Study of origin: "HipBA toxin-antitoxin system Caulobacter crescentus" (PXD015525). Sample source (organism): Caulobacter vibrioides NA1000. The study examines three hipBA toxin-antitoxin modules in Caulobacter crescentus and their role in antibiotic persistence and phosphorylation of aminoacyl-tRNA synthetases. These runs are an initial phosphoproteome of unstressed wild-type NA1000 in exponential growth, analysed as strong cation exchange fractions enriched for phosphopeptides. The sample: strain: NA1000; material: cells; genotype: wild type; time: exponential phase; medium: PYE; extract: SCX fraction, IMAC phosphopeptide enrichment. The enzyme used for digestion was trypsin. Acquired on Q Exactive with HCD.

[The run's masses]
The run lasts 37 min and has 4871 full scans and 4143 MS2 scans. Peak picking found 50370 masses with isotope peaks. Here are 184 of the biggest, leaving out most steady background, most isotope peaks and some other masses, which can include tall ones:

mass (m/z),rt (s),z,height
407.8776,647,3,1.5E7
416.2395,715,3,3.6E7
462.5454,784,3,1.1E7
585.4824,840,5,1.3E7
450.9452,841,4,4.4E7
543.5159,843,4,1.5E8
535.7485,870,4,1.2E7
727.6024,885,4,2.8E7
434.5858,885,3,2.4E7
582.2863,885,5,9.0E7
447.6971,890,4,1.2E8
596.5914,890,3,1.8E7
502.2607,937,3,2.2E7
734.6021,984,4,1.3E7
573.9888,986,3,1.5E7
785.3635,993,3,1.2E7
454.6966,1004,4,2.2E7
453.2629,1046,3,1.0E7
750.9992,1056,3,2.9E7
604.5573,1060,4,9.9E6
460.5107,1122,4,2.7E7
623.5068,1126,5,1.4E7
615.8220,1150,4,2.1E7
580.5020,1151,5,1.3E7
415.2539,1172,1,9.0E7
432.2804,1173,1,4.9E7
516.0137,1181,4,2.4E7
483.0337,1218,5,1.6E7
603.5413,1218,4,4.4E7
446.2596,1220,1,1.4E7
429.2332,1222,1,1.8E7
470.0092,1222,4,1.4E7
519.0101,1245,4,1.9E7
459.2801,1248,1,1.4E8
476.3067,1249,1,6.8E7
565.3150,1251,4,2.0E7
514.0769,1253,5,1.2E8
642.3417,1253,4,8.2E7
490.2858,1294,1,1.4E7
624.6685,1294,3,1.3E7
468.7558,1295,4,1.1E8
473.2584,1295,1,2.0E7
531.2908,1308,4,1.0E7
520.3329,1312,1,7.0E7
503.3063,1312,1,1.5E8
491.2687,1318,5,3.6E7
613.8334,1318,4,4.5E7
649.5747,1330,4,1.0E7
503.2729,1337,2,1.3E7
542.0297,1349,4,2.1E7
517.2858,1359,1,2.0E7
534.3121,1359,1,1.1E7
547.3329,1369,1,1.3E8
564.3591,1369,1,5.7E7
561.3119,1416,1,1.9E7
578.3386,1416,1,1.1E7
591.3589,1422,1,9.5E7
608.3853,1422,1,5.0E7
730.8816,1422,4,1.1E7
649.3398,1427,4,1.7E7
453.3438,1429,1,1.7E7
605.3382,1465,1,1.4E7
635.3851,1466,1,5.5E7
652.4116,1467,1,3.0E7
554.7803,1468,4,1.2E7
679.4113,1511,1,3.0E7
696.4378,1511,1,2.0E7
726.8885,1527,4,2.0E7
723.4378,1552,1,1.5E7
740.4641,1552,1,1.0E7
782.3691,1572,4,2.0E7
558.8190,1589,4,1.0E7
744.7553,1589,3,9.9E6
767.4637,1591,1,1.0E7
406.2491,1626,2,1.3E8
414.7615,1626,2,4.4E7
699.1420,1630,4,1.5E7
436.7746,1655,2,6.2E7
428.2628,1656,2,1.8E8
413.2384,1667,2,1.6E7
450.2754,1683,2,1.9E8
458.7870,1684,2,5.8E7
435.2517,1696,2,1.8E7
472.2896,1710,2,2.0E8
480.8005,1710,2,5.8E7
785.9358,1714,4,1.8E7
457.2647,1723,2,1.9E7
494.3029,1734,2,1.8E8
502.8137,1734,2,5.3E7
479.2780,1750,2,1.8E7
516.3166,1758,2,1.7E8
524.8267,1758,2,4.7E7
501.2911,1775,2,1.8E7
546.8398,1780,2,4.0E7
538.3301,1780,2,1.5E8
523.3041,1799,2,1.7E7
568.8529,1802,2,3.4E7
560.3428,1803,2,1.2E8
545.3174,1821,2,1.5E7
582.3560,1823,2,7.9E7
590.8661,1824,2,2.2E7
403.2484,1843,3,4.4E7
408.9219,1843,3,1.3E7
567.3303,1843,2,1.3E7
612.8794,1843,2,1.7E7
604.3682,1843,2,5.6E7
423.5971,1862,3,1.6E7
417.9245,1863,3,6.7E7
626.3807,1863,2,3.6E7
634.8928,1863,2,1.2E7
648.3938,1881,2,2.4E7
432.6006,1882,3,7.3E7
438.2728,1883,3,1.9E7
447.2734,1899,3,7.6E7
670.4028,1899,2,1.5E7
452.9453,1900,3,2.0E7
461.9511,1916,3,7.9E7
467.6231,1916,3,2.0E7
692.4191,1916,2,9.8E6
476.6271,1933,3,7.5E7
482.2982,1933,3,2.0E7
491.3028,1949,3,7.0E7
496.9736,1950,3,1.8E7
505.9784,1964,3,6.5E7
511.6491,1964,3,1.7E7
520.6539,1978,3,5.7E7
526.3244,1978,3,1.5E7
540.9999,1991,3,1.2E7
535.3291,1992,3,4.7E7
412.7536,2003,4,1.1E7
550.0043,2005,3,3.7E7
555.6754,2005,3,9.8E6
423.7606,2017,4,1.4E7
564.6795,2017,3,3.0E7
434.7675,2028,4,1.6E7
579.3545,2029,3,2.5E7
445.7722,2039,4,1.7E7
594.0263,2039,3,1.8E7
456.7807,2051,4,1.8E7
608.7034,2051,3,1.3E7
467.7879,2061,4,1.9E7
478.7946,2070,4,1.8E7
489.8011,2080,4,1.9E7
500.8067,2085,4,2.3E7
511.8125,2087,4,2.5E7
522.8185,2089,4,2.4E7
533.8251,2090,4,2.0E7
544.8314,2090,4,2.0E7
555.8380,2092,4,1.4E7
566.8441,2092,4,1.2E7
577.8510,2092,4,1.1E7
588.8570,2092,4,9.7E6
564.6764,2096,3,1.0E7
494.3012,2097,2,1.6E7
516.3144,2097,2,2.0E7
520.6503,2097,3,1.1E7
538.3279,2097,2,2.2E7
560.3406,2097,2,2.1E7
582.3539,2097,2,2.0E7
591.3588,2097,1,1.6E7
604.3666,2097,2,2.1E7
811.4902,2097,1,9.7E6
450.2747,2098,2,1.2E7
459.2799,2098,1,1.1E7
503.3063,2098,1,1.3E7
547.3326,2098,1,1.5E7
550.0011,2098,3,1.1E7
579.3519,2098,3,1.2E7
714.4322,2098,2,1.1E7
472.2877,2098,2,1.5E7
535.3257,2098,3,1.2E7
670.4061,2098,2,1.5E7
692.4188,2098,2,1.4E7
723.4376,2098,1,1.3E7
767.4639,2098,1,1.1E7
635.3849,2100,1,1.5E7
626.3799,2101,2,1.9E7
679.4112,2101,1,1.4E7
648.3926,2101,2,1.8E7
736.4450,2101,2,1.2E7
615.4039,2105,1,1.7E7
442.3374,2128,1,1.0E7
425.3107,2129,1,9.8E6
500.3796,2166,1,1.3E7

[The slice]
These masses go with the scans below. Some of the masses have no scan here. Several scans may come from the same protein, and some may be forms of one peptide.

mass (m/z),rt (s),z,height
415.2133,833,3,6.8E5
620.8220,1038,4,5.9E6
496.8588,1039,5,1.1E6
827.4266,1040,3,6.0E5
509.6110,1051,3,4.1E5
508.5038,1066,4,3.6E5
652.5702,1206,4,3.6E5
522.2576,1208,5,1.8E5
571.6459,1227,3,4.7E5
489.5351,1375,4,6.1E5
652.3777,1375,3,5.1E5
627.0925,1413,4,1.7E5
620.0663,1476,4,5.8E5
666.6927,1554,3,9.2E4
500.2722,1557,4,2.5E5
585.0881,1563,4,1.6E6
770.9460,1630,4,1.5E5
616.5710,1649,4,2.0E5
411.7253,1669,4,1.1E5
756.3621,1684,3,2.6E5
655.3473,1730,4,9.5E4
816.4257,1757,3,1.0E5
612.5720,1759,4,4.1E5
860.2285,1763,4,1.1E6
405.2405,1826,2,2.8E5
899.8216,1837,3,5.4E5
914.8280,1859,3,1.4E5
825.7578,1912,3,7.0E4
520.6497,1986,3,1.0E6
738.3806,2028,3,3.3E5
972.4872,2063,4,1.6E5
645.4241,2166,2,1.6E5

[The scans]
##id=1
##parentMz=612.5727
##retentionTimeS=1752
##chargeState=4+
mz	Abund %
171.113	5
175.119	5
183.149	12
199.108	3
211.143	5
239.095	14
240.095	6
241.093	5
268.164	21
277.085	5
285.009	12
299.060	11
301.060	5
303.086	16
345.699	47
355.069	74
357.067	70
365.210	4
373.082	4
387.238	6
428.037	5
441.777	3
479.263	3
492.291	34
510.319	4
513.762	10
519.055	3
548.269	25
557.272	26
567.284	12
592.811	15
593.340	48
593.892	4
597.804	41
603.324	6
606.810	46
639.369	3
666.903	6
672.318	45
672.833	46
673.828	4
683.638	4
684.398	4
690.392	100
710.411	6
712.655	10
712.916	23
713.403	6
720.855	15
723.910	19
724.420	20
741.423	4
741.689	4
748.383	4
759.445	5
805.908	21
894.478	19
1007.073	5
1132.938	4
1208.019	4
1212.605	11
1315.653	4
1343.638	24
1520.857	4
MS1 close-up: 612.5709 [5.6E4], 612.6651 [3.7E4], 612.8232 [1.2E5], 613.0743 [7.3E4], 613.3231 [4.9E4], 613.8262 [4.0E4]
Call: AVANYRHDVSVMPLGFPTGFLR (confidence 0.99)
Protein: Membrane-bound aldehyde dehydrogenase, large subunit (CCNA_02352, A0A0H3CA84)
Annotated peaks:
175.119 y1
492.291 y4
593.340 y5
690.392 y6
345.699 y6++
894.478 y8
171.113 b2
513.762 b9++
557.272 b10++
1212.605 b11
606.810 b11++
1343.638 b12
672.318 b12++
720.855 b13++
805.908 b15++
548.269 b10-H2O++
597.804 b11-H2O++
1315.653 a12
183.149 internal-PL-CO
199.108 internal-PT
211.143 internal-PL
268.164 internal-PLG

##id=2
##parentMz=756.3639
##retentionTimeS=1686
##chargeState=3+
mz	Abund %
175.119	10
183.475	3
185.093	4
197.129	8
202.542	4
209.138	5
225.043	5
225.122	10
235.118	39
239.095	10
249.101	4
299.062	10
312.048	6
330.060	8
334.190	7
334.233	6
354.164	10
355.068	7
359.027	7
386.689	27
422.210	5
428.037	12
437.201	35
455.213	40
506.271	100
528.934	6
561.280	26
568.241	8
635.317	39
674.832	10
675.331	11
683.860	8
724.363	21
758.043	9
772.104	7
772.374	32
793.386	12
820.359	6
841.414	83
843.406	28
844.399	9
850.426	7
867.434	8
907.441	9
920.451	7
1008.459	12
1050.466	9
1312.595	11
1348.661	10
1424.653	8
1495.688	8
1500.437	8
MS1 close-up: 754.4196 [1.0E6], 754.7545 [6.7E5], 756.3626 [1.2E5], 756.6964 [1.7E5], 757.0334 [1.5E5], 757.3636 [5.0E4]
Call: [Gln->pyro-Glu]-QIETMPHVMFGGLAHEPAYR (confidence 0.99)
Protein: Adenosylmethionine-8-amino-7-oxononanoate aminotransferase (bioA, A0A0H3C742)
Annotated peaks:
175.119 y1
506.271 y4
635.317 y5
772.374 y6
386.689 y6++
843.406 y7
422.210 y7++
1348.661 y12
674.832 y12++
724.363 y13++
841.414 y15++
225.122 b2
354.164 b3
455.213 b4
820.359 b7
1050.466 b9
1424.653 b13
1495.688 b14
437.201 b4-H2O
568.241 b5-H2O
197.129 a2
235.118 internal-PH
675.331 y12++ iso1

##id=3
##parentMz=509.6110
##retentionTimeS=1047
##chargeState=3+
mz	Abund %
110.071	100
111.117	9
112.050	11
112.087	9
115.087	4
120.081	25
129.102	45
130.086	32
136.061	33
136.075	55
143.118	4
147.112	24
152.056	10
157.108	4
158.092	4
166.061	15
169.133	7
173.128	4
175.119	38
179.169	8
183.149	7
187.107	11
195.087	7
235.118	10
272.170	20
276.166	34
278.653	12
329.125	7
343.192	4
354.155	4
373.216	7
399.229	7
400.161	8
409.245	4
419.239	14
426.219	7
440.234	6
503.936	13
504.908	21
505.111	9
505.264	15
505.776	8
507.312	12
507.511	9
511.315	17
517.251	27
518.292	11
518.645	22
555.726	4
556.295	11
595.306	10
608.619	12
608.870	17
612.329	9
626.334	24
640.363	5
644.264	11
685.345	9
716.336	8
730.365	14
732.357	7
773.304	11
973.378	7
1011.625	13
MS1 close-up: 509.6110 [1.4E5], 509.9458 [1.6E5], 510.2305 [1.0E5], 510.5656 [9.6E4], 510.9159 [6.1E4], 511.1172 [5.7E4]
Call: RIWGQRPDLETR (confidence 0.90)
Protein: Two-component response regulator (CCNA_03434, A0A0H3CD95)
Annotated peaks:
175.119 y1
276.166 y2
518.292 y4
730.365 y6
399.229 b6++
505.264 b8++
626.334 b10++
157.108 y1-H2O
158.092 y1-NH3
503.936 precursor-NH3+++
112.087 imm R-NH3

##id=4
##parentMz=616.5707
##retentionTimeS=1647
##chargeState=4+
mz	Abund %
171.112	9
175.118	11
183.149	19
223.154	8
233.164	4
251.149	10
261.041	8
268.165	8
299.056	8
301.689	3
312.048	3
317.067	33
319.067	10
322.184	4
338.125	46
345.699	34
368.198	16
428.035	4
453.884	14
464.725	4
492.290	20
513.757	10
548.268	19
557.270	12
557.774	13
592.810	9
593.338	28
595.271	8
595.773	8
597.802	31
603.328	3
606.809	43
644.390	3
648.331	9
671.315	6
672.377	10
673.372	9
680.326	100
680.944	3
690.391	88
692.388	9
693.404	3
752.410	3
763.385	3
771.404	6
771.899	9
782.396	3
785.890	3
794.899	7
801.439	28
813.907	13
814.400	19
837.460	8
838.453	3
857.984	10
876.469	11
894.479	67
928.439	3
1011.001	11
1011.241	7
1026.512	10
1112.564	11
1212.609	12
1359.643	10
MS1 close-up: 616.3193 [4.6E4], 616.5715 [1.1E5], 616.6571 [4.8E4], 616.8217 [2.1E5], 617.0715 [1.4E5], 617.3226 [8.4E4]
Compared with scan 1, the neutral mass is about 15.99 Da heavier. The peaks in common include that scan's b11, b11++, y1, y4, y5, y6, y6++ and y8. Shifted by that mass, divided by the ion's charge: that scan's b12 to 1359.643, b12++ to 680.326, b15++ to 813.907.
Call: AVANYRHDVSVM[Oxidation]PLGFPTGFLR (confidence 0.99)
Protein: Membrane-bound aldehyde dehydrogenase, large subunit (CCNA_02352, A0A0H3CA84)
Annotated peaks:
175.118 y1
492.290 y4
593.338 y5
690.391 y6
345.699 y6++
837.460 y7
894.479 y8
171.112 b2
1026.512 b9
513.757 b9++
557.270 b10++
1212.609 b11
606.809 b11++
1359.643 b12
680.326 b12++
453.884 b12+++
813.907 b15++
672.377 y6-H2O
673.372 y6-NH3
876.469 y8-H2O
548.268 b10-H2O++
597.802 b11-H2O++
671.315 b12-H2O++
268.165 internal-PLG
557.774 b10++ iso1

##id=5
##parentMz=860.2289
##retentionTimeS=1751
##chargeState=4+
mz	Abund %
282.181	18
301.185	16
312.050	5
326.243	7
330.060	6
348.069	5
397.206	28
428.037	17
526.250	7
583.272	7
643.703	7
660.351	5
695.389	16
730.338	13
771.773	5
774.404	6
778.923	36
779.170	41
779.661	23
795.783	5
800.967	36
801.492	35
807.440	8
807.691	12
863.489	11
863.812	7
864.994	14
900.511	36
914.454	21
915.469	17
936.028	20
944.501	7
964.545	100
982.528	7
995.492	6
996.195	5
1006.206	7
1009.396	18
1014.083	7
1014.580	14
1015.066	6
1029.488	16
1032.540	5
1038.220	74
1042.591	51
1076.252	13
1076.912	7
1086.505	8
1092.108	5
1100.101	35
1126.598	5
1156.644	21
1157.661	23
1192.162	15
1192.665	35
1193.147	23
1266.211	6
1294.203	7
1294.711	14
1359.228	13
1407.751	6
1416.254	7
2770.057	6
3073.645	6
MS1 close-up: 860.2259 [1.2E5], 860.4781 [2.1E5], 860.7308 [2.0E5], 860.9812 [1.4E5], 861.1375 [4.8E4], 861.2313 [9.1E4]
Call: LVIPALDEGFALDGVGAAQPIGEARPRLPAAAPGK (confidence 0.90)
Protein: Metallo-beta-lactamase protein (CCNA_00854, A0A0H3C7Z2)
Annotated peaks:
301.185 y3
800.967 y16++
864.994 y17++
900.511 y18++
936.028 y19++
964.545 y20++
1014.083 y21++
1042.591 y22++
695.389 y22+++
1100.101 y23++
1156.644 y24++
1192.162 y25++
1294.203 y27++
1416.254 y29++
944.501 y29+++
1038.220 y32+++
778.923 y32++++
326.243 b3
1126.598 b11
1407.751 y29-NH3++
282.181 internal-IPA
397.206 internal-PALD
526.250 internal-PALDE
583.272 internal-PALDEG
779.170 y32++++ iso1
1014.580 y21++ iso1
1192.665 y25++ iso1
1294.711 y27++ iso1

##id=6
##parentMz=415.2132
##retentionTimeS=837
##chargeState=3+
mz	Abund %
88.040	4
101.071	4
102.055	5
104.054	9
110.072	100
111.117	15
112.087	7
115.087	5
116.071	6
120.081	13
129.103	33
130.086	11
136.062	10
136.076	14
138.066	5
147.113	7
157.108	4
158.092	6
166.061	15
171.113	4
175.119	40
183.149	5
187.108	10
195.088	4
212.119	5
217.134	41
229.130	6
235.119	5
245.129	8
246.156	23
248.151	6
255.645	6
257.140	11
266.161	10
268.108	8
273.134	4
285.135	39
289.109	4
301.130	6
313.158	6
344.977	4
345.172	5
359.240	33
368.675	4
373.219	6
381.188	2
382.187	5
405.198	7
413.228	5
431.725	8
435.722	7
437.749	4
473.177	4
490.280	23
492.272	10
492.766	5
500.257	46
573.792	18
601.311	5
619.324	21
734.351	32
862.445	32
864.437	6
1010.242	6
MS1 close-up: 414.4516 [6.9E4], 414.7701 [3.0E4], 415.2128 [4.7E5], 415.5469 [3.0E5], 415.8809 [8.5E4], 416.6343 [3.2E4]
Call: PFHKDEMIAR (confidence 0.99)
Protein: Cell cycle transcriptional regulator CtrA (ctrA, B8H358)
Annotated peaks:
175.119 y1
246.156 y2
359.240 y3
490.280 y4
619.324 y5
734.351 y6
862.445 y7
431.725 y7++
500.257 y8++
573.792 y9++
245.129 b2
382.187 b3
255.645 b4++
313.158 b5++
157.108 y1-H2O
158.092 y1-NH3
229.130 y2-NH3
601.311 y5-H2O
492.272 b4-H2O
368.675 b6-H2O++
217.134 a2
257.140 internal-FH-CO
266.161 internal-HK
285.135 internal-FH
381.188 internal-HKD
413.228 internal-FHK
88.040 imm D
102.055 imm E
104.054 imm M
110.072 imm H
112.087 imm R-NH3
120.081 imm F

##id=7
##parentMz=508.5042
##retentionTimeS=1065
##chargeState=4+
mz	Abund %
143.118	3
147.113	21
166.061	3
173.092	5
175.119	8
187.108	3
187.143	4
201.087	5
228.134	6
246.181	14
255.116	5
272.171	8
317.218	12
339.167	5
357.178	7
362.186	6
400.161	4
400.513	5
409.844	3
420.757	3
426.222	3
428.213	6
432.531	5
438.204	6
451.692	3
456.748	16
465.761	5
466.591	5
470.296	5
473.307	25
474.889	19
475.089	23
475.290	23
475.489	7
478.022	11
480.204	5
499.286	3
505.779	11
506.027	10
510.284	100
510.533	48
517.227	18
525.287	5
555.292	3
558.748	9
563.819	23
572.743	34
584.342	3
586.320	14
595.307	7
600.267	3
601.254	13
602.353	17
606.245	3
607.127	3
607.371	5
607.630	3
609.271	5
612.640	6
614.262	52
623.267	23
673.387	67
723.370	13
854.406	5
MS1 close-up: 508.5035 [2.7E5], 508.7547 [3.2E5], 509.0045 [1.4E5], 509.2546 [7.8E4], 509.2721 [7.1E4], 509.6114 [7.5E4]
Call: none found

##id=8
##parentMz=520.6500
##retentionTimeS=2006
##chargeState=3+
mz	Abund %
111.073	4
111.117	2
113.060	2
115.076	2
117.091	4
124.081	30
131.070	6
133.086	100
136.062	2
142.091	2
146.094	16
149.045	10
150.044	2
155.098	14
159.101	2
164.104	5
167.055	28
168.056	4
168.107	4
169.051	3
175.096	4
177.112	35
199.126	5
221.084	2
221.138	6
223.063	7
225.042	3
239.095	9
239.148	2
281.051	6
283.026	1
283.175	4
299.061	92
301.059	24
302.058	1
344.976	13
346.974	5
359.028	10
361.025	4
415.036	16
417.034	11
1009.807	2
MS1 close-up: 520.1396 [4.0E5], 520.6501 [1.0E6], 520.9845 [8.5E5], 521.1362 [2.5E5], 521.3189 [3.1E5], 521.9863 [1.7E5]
Call: unknown

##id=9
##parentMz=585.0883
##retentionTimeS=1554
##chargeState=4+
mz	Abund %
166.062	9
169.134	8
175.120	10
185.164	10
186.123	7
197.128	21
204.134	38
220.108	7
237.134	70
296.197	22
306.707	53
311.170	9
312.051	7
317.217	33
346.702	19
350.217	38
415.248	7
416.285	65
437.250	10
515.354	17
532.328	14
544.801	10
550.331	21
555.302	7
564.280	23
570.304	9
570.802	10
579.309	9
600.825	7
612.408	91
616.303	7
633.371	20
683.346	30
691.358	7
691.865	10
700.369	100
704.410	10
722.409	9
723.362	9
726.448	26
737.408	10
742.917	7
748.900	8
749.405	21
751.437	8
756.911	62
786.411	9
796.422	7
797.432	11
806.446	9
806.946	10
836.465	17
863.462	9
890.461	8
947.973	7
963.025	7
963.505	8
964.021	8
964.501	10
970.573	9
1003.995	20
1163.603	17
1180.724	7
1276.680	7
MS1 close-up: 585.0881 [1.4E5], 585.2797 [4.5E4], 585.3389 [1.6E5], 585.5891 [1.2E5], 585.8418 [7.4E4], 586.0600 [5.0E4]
Call: VHLSLTANPSHLEIVNPVVIGK (confidence 0.99)
Protein: 2-oxoglutarate dehydrogenase E1 component (sucA, A0A0H3C4B5)
Annotated peaks:
204.134 y2
317.217 y3
416.285 y4
515.354 y5
612.408 y6
306.707 y6++
726.448 y7
1180.724 y11
751.437 y14++
237.134 b2
350.217 b3
437.250 b4
550.331 b5
722.409 b7
836.465 b8
579.309 b11++
700.369 b13++
756.911 b14++
806.446 b15++
863.462 b16++
186.123 y2-H2O
742.917 y14-NH3++
532.328 b5-H2O
633.371 b6-H2O
704.410 b7-H2O
570.304 b11-H2O++
691.358 b13-H2O++
797.432 b15-H2O++
169.134 internal-PV-CO
197.128 internal-PV
296.197 internal-PVV
311.170 internal-VNP
564.280 internal-PSHLE
570.802 b11-H2O++ iso1
691.865 b13-H2O++ iso1
806.946 b15++ iso1

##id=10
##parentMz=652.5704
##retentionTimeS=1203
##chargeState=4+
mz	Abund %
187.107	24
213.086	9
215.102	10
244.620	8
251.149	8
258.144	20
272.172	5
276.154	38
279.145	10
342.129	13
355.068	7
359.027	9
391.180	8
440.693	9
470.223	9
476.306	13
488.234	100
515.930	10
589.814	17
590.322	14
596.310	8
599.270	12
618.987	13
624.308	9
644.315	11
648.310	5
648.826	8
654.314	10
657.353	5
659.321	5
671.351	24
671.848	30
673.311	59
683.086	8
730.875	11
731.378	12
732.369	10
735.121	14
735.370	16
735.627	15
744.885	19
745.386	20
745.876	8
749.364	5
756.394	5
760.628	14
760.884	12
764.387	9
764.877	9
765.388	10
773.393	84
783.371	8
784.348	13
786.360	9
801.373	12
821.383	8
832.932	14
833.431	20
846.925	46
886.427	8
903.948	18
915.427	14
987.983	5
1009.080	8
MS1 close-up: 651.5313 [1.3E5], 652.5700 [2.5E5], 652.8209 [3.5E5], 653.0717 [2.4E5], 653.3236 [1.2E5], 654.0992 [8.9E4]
Call: KLEAHNSRIEYFGFNQGQPDEK (confidence 0.90)
Protein: Uncharacterized protein (CCNA_01084, A0A0H3C8L3)
Annotated peaks:
276.154 y2
391.180 y3
488.234 y4
244.620 y4++
673.311 y6
801.373 y7
589.814 b10++
671.351 b11++
744.885 b12++
773.393 b13++
515.930 b13+++
846.925 b14++
903.948 b15++
258.144 y2-H2O
470.223 y4-H2O
599.270 y5-NH3
784.348 y7-NH3
764.387 b13-H2O++
764.877 b13-NH3++
987.983 b17-NH3++
648.310 precursor-NH3++++
213.086 internal-PD
342.129 internal-PDE
671.848 b11++ iso1
745.386 b12++ iso1

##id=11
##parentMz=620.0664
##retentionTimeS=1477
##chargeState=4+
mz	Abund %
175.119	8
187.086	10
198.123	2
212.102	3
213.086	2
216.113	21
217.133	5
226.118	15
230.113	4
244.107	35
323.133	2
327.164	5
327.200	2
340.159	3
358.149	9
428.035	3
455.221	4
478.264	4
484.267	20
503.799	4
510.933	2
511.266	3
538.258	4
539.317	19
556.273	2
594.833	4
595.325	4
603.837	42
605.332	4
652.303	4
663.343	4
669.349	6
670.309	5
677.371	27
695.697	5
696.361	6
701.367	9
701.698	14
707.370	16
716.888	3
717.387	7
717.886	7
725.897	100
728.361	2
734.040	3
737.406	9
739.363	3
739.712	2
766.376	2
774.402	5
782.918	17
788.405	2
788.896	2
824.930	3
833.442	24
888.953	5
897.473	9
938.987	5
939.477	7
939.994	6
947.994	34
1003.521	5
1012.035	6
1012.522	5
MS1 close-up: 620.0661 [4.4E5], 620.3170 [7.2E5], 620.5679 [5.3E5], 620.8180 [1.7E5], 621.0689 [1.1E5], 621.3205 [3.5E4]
Call: GWNPQTQTNPFEALRPSQHLR (confidence 0.99)
Protein: Metallo-beta-lactamase protein (CCNA_00854, A0A0H3C7Z2)
Annotated peaks:
175.119 y1
737.406 y6
503.799 y8++
539.317 y9++
603.837 y10++
677.371 y11++
725.897 y12++
484.267 y12+++
782.918 y13++
833.442 y14++
897.473 y15++
947.994 y16++
707.370 y18+++
244.107 b2
358.149 b3
594.833 y10-H2O++
595.325 y10-NH3++
716.888 y12-H2O++
717.387 y12-NH3++
774.402 y13-NH3++
824.930 y14-NH3++
888.953 y15-NH3++
938.987 y16-H2O++
939.477 y16-NH3++
216.113 a2
198.123 internal-PQ-CO
212.102 internal-NP
226.118 internal-PQ
230.113 internal-QT
327.164 internal-PQT
340.159 internal-NPQ
455.221 internal-PQTQ
556.273 internal-PQTQT
670.309 internal-PQTQTN
717.886 y12-NH3++ iso1

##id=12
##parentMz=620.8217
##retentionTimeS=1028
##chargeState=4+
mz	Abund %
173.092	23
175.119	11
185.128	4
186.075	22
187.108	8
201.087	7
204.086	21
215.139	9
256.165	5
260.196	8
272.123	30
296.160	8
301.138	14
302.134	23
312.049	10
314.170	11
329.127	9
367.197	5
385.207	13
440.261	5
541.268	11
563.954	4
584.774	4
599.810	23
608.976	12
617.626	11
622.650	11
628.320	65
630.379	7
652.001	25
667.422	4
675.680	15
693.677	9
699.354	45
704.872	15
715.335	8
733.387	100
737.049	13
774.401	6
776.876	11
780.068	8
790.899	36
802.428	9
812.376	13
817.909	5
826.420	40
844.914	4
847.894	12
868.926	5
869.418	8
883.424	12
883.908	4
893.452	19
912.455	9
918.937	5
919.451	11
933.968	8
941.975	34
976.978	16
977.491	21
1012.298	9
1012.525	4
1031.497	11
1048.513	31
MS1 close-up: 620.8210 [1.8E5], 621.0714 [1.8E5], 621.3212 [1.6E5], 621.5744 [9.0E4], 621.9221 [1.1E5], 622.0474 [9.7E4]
Call: AAELAAAPPHRNLHNDGDVEAALK (confidence 0.99)
Protein: Membrane-bound aldehyde dehydrogenase, large subunit (CCNA_02352, A0A0H3CA84)
Annotated peaks:
260.196 y2
630.379 y6
802.428 y8
1031.497 y10
584.774 y11++
844.914 y15++
893.452 y16++
941.975 y17++
628.320 y17+++
977.491 y18++
652.001 y18+++
675.680 y19+++
699.354 y20+++
737.049 y21+++
780.068 y22+++
272.123 b3
385.207 b4
617.626 b18+++
693.677 b20+++
367.197 b4-H2O
256.165 internal-LAA
296.160 internal-AEL-H2O
314.170 internal-AEL

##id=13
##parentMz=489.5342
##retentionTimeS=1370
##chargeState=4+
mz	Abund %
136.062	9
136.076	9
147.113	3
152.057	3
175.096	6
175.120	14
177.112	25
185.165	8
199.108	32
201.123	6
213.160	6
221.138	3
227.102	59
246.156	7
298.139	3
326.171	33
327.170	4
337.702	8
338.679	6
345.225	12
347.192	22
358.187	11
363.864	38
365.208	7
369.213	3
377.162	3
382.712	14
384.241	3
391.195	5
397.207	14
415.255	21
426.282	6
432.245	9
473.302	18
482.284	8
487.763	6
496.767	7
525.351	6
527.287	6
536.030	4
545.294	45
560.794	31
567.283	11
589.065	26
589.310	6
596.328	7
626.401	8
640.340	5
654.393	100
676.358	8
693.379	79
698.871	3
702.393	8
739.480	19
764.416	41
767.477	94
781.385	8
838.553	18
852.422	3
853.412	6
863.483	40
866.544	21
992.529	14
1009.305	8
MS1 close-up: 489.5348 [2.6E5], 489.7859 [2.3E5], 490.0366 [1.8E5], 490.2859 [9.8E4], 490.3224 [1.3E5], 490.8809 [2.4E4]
Call: GRVLVELVPEVAPNHVAR (confidence 0.99)
Protein: peptidylprolyl isomerase (CCNA_01654, A0A0H3C747)
Annotated peaks:
175.120 y1
246.156 y2
345.225 y3
482.284 y4
596.328 y5
693.379 y6
347.192 y6++
764.416 y7
382.712 y7++
863.483 y8
432.245 y8++
992.529 y9
496.767 y9++
545.294 y10++
363.864 y10+++
426.282 b4
525.351 b5
654.393 b6
767.477 b7
384.241 b7++
866.544 b8
676.358 y6-NH3
338.679 y6-NH3++
487.763 y9-H2O++
473.302 b9-H2O++
626.401 a6
739.480 a7
838.553 a8
185.165 internal-VL-CO
199.108 internal-PE-CO
213.160 internal-VL
227.102 internal-PE
326.171 internal-VPE
397.207 internal-PEVA

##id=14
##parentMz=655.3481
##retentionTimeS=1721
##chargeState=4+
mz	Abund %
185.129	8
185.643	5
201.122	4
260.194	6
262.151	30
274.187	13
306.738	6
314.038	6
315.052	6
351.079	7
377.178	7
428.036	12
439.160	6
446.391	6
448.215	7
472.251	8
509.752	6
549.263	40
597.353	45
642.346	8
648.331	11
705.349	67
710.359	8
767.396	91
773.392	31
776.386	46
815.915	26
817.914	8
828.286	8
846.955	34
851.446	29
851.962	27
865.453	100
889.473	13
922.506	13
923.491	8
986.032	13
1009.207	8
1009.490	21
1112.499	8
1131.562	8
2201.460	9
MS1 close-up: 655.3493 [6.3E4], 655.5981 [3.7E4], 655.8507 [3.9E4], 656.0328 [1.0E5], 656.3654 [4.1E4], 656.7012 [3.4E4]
Call: RLSDLFNRPFATDPVIAGVTADSR (confidence 0.99)
Protein: UDP-N-acetylmuramoyl-L-alanyl-D-glutamate--2,6-diaminopimelate ligase (murE, Q9A595)
Annotated peaks:
262.151 y2
377.178 y3
448.215 y4
549.263 y5
648.331 y6
705.349 y7
776.386 y8
889.473 y9
1131.562 y21++
472.251 b4
767.396 b13++
815.915 b14++
865.453 b15++
986.032 b18++
185.129 internal-IA
201.122 internal-LS

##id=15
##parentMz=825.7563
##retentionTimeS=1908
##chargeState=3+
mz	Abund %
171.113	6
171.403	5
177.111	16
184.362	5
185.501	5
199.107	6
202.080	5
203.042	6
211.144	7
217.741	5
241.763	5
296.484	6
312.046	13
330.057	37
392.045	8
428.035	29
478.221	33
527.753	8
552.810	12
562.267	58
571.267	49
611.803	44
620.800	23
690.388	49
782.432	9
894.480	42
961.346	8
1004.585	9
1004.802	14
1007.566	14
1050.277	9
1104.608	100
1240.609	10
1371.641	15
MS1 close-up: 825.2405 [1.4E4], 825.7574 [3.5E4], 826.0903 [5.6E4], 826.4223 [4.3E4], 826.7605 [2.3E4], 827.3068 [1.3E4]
Call: [Formyl]-AVANYRHDVSVMPLGFPTGFLR (confidence 0.25)
Protein: Membrane-bound aldehyde dehydrogenase, large subunit (CCNA_02352, A0A0H3CA84), if the peptide is right
Annotated peaks:
690.388 y6
894.480 y8
1007.566 y9
1104.608 y10
552.810 y10++
199.107 b2
478.221 b8++
527.753 b9++
571.267 b10++
1240.609 b11
620.800 b11++
1371.641 b12
562.267 b10-H2O++
611.803 b11-H2O++
171.113 a2
211.144 internal-PL

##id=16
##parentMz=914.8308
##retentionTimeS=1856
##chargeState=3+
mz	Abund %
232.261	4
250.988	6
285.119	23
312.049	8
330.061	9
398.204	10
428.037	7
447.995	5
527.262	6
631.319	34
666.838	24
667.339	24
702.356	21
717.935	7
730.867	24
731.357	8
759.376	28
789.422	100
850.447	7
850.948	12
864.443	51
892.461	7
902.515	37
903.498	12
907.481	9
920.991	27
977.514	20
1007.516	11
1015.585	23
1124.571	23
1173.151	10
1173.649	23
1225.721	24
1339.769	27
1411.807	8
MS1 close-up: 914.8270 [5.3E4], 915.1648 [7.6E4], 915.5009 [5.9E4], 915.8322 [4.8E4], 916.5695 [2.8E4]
Call: [Formyl]-QQLAEEVRAAHAAGGPLLIPAFAVER (confidence 0.40)
Protein: Metallo-beta-lactamase protein (CCNA_00854, A0A0H3C7Z2), if the peptide is right
Annotated peaks:
789.422 y7
902.515 y8
1015.585 y9
1225.721 y11
1339.769 y13
1173.151 y23++
285.119 b2
398.204 b3
527.262 b9++
1124.571 b10
631.319 b11++
666.838 b12++
702.356 b13++
730.867 b14++
759.376 b15++
864.443 b17++
920.991 b18++
977.514 b19++
667.339 b12++ iso1
1173.649 y23++ iso1

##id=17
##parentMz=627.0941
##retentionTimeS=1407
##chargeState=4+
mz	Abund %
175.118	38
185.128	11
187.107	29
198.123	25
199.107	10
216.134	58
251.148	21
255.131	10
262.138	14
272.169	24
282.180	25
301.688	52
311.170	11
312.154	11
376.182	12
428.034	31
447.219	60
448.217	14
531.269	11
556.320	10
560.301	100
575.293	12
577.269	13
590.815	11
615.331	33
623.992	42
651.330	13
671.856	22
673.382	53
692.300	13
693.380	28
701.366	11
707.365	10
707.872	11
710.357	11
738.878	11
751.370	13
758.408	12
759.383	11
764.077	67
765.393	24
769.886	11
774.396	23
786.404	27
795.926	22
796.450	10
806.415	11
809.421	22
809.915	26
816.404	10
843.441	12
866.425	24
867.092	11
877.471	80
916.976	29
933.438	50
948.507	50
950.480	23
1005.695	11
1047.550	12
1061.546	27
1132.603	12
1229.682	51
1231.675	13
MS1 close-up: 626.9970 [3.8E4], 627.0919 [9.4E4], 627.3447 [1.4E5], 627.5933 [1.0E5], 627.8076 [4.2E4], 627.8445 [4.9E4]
Call: SKPVNEHDQLKPALAGFIIANDK (confidence 0.99)
Protein: GumN superfamily protein (CCNA_00732, A0A0H3C4G8)
Annotated peaks:
262.138 y2
376.182 y3
447.219 y4
560.301 y5
673.382 y6
877.471 y8
948.507 y9
1229.682 y12
1047.550 y19++
764.077 y21+++
216.134 b2
843.441 b16++
916.976 b17++
198.123 b2-H2O
199.107 b2-NH3
774.396 b7-H2O
806.415 b15-NH3++
185.128 internal-AL
282.180 internal-PAL
311.170 internal-PVN
577.269 internal-PVNEH
692.300 internal-PVNEHD

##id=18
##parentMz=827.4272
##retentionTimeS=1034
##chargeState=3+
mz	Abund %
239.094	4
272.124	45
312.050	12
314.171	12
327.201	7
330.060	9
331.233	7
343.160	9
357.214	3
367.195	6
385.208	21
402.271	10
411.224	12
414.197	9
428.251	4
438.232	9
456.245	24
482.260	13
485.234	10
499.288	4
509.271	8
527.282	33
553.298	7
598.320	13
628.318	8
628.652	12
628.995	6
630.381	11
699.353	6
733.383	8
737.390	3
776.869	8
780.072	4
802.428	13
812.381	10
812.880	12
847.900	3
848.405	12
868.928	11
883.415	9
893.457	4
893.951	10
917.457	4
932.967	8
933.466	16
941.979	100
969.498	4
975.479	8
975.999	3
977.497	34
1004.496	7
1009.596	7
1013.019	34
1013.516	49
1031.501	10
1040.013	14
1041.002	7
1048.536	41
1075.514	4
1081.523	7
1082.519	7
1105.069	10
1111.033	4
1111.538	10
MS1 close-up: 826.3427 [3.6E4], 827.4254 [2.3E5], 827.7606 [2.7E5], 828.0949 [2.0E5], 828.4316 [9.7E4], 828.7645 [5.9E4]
The same neutral mass as scan 12, in a different charge state and at about the same time. Recurring here: scan 12's b4, y6, y8, y10, y16++, y17++, y18++ and y22+++.
Call: AAELAAAPPHRNLHNDGDVEAALK (confidence 0.99)
Protein: Membrane-bound aldehyde dehydrogenase, large subunit (CCNA_02352, A0A0H3CA84)
Annotated peaks:
331.233 y3
402.271 y4
630.381 y6
802.428 y8
917.457 y9
1031.501 y10
893.457 y16++
941.979 y17++
977.497 y18++
1013.019 y19++
1048.536 y20++
1105.069 y21++
780.072 y22+++
272.124 b3
385.208 b4
456.245 b5
527.282 b6
598.320 b7
975.479 b19++
1075.514 b21++
1111.033 b22++
932.967 y17-H2O++
933.466 y17-NH3++
1004.496 y19-NH3++
367.195 b4-H2O
438.232 b5-H2O
509.271 b6-H2O
357.214 a4
428.251 a5
499.288 a6
314.171 internal-AEL
327.201 internal-LAAA
1013.516 y19++ iso1
1111.538 b22++ iso1

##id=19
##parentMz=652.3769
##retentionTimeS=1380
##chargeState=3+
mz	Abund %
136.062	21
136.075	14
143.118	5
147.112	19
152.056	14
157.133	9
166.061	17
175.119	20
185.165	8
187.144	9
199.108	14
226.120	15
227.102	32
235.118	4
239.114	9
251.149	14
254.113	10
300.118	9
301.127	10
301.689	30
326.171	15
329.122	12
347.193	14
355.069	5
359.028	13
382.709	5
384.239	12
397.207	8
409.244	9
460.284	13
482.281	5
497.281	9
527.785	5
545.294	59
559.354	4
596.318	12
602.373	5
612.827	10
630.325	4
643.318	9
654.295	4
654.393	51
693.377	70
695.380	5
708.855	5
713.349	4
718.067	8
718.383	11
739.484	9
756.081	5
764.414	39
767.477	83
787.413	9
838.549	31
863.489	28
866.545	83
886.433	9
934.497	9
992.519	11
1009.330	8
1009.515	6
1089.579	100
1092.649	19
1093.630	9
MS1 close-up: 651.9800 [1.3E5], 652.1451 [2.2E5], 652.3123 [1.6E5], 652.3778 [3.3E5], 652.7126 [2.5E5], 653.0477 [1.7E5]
Same neutral mass as scan 13, in a different charge state and at about the same time. The peaks in common include scan 13's y5, y6, y6++, y7, y7++, y8, y9 and y10++.
Call: GRVLVELVPEVAPNHVAR (confidence 0.99)
Protein: peptidylprolyl isomerase (CCNA_01654, A0A0H3C747)
Annotated peaks:
175.119 y1
482.281 y4
596.318 y5
693.377 y6
347.193 y6++
764.414 y7
382.709 y7++
863.489 y8
992.519 y9
1089.579 y10
545.294 y10++
654.393 b6
767.477 b7
384.239 b7++
866.545 b8
1092.649 b10
739.484 a7
838.549 a8
199.108 internal-PE-CO
227.102 internal-PE
326.171 internal-VPE
397.207 internal-PEVA

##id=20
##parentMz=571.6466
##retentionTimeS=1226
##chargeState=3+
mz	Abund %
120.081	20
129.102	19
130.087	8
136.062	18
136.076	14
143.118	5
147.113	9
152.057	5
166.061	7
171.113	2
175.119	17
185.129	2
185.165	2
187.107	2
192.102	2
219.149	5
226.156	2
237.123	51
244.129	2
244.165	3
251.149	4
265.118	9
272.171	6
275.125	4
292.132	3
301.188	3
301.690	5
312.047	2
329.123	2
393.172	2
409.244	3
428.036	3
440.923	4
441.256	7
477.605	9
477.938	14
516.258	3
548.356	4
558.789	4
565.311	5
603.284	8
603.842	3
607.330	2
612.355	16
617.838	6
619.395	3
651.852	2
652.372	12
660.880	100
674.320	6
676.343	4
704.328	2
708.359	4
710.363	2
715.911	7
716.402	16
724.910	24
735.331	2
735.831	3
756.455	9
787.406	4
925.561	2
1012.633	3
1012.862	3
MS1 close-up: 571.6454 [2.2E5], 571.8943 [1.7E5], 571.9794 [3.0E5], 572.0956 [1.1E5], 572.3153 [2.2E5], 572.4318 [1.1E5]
Call: TYQPPVRDHAFILR (confidence 0.99)
Protein: 3-methylmercaptopropionyl-CoA dehydrogenase (CCNA_00078, A0A0H3C3Q3)
Annotated peaks:
175.119 y1
548.356 y4
619.395 y5
756.455 y6
612.355 y10++
660.880 y11++
440.923 y11+++
724.910 y12++
265.118 b2
301.690 y5-NH3++
603.842 y10-NH3++
652.372 y11-NH3++
715.911 y12-H2O++
716.402 y12-NH3++
237.123 a2
292.132 internal-YQ
565.311 internal-PPVRD
120.081 imm F
136.076 imm Y

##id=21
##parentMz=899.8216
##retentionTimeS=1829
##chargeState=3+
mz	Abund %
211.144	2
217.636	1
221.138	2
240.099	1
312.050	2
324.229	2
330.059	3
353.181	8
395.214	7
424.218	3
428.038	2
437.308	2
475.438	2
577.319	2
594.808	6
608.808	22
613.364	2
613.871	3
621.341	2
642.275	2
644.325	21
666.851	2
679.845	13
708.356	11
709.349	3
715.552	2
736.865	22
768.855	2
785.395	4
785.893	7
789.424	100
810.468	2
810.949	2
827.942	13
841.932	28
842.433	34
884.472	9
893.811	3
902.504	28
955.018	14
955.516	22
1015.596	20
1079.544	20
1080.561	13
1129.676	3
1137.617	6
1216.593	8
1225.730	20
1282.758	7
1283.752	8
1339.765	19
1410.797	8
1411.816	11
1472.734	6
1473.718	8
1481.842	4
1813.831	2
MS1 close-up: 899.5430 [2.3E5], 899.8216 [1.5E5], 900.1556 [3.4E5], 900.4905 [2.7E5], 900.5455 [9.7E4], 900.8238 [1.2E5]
Call: [Gln->pyro-Glu]-QQLAEEVRAAHAAGGPLLIPAFAVER (confidence 0.99)
Protein: Metallo-beta-lactamase protein (CCNA_00854, A0A0H3C7Z2)
Annotated peaks:
621.341 y5
789.424 y7
395.214 y7++
902.504 y8
1015.596 y9
1225.730 y11
613.364 y11++
1282.758 y12
1339.765 y13
1410.797 y14
1481.842 y15
1137.617 y22++
240.099 b2
353.181 b3
424.218 b4
1079.544 b10
1216.593 b11
608.808 b11++
644.325 b12++
679.845 b13++
708.356 b14++
1472.734 b15
736.865 b15++
785.395 b16++
841.932 b17++
955.018 b19++
893.811 precursor-H2O+++
211.144 internal-PL
324.229 internal-PLL
613.871 y11++ iso1
785.893 b16++ iso1
842.433 b17++ iso1
955.516 b19++ iso1
1283.752 y12 iso1

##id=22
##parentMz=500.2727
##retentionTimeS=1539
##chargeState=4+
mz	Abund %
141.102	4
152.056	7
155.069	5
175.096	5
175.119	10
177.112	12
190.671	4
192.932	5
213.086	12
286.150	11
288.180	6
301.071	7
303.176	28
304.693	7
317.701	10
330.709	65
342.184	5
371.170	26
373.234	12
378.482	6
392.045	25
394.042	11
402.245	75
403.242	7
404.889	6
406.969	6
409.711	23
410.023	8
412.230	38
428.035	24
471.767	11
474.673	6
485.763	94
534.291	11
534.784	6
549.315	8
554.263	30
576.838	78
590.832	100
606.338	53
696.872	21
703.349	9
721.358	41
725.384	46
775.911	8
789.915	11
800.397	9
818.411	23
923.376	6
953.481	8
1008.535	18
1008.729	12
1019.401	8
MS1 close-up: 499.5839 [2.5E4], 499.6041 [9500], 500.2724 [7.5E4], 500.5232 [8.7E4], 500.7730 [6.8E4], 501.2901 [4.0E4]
Call: ANRPDLRFPLPDGFVQR (confidence 0.99)
Protein: Formamidopyrimidine-DNA glycosylase (mutM, B8GVY4)
Annotated peaks:
175.119 y1
303.176 y2
402.245 y3
549.315 y4
606.338 y5
721.358 y6
818.411 y7
409.711 y7++
342.184 b3
554.263 b5
412.230 b7++
485.763 b8++
534.291 b9++
590.832 b10++
696.872 b12++
725.384 b13++
286.150 y2-NH3
703.349 y6-H2O
800.397 y7-H2O
953.481 b8-NH3
789.915 b14-H2O++
213.086 internal-PD

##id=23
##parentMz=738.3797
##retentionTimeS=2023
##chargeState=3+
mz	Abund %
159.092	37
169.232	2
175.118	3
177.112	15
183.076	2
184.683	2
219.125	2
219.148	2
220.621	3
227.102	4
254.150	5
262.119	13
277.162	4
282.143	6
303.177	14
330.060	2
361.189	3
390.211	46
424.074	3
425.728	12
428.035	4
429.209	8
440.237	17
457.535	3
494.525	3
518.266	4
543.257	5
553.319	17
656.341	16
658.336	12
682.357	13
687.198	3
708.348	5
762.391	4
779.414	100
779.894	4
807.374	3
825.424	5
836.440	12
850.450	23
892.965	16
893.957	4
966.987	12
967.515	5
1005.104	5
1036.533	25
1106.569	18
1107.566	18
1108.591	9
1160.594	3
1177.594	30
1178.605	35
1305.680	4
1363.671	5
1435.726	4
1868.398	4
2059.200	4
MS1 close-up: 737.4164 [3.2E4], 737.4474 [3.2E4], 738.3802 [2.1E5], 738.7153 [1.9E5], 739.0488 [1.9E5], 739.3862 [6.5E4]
Call: [Gln->pyro-Glu]-QAVFNILEHAAWAPELHGAR (confidence 0.99)
Protein: Methyltransferase (CCNA_00227, A0A0H3C429)
Annotated peaks:
175.118 y1
303.177 y3
440.237 y4
220.621 y4++
553.319 y5
277.162 y5++
682.357 y6
779.414 y7
390.211 y7++
850.450 y8
425.728 y8++
1036.533 y9
1107.566 y10
1178.605 y11
658.336 y12++
892.965 y16++
183.076 b2
282.143 b3
429.209 b4
543.257 b5
656.341 b6
518.266 b9++
1106.569 b10
1177.594 b11
1363.671 b12
762.391 y7-NH3
254.150 a3
227.102 internal-PE
262.119 internal-FN
361.189 internal-VFN
159.092 imm W

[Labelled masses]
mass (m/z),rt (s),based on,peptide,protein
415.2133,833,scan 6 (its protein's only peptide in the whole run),PFHKDEMIAR,ctrA (rests on one peptide)
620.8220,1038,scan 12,AAELAAAPPHRNLHNDGDVEAALK,"Membrane-bound aldehyde dehydrogenase, large subunit (A0A0H3CA84)"
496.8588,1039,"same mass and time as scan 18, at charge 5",AAELAAAPPHRNLHNDGDVEAALK,"Membrane-bound aldehyde dehydrogenase, large subunit (A0A0H3CA84)"
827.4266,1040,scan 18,AAELAAAPPHRNLHNDGDVEAALK,"Membrane-bound aldehyde dehydrogenase, large subunit (A0A0H3CA84)"
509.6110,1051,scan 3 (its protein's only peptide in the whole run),RIWGQRPDLETR,Two-component response regulator (A0A0H3CD95) (rests on one peptide)
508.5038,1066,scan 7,unassigned,-
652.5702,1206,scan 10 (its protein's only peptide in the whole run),KLEAHNSRIEYFGFNQGQPDEK,Uncharacterized protein (A0A0H3C8L3) (rests on one peptide)
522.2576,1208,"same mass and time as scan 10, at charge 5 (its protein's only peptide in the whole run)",KLEAHNSRIEYFGFNQGQPDEK,Uncharacterized protein (A0A0H3C8L3) (rests on one peptide)
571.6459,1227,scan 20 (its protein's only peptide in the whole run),TYQPPVRDHAFILR,3-methylmercaptopropionyl-CoA dehydrogenase (A0A0H3C3Q3) (rests on one peptide)
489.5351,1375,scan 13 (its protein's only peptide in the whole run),GRVLVELVPEVAPNHVAR,peptidylprolyl isomerase (A0A0H3C747) (rests on one peptide)
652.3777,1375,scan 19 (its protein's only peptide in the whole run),GRVLVELVPEVAPNHVAR,peptidylprolyl isomerase (A0A0H3C747) (rests on one peptide)
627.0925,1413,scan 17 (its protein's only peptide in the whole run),SKPVNEHDQLKPALAGFIIANDK,GumN superfamily protein (A0A0H3C4G8) (rests on one peptide)
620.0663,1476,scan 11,GWNPQTQTNPFEALRPSQHLR,Metallo-beta-lactamase protein (A0A0H3C7Z2)
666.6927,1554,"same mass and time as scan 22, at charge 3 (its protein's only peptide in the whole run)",ANRPDLRFPLPDGFVQR,mutM (rests on one peptide)
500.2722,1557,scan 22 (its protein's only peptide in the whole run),ANRPDLRFPLPDGFVQR,mutM (rests on one peptide)
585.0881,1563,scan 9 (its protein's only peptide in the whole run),VHLSLTANPSHLEIVNPVVIGK,sucA (rests on one peptide)
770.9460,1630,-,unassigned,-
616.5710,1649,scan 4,AVANYRHDVSVM[Oxidation]PLGFPTGFLR,"Membrane-bound aldehyde dehydrogenase, large subunit (A0A0H3CA84)"
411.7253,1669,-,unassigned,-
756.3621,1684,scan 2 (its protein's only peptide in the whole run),[Gln->pyro-Glu]-QIETMPHVMFGGLAHEPAYR,bioA (rests on one peptide)
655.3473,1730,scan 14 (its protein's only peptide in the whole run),RLSDLFNRPFATDPVIAGVTADSR,murE (rests on one peptide)
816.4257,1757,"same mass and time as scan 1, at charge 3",AVANYRHDVSVMPLGFPTGFLR,"Membrane-bound aldehyde dehydrogenase, large subunit (A0A0H3CA84)"
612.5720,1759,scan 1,AVANYRHDVSVMPLGFPTGFLR,"Membrane-bound aldehyde dehydrogenase, large subunit (A0A0H3CA84)"
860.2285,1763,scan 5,LVIPALDEGFALDGVGAAQPIGEARPRLPAAAPGK,Metallo-beta-lactamase protein (A0A0H3C7Z2)
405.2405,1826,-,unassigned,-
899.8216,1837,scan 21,[Gln->pyro-Glu]-QQLAEEVRAAHAAGGPLLIPAFAVER,Metallo-beta-lactamase protein (A0A0H3C7Z2)
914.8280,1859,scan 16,[Formyl]-QQLAEEVRAAHAAGGPLLIPAFAVER (only a guess),"Metallo-beta-lactamase protein (A0A0H3C7Z2), if the peptide is right"
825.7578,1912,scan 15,[Formyl]-AVANYRHDVSVMPLGFPTGFLR (only a guess),"Membrane-bound aldehyde dehydrogenase, large subunit (A0A0H3CA84), if the peptide is right"
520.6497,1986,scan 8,unassigned,-
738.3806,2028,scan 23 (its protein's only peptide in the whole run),[Gln->pyro-Glu]-QAVFNILEHAAWAPELHGAR,Methyltransferase (A0A0H3C429) (rests on one peptide)
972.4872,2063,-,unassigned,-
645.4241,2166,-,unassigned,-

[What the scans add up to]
- Scans 1, 4, 12 and 18: 2 peptides of Membrane-bound aldehyde dehydrogenase, large subunit (CCNA_02352, A0A0H3CA84). These scans cover residues 304-327 and 486-507 of its 724 residues. Scan 15 may belong here too.
- Scans 5, 11 and 21: 3 peptides of Metallo-beta-lactamase protein (CCNA_00854, A0A0H3C7Z2). These scans cover residues 231-256, 296-316 and 454-488 of its 530 residues. Scan 16 may belong here too.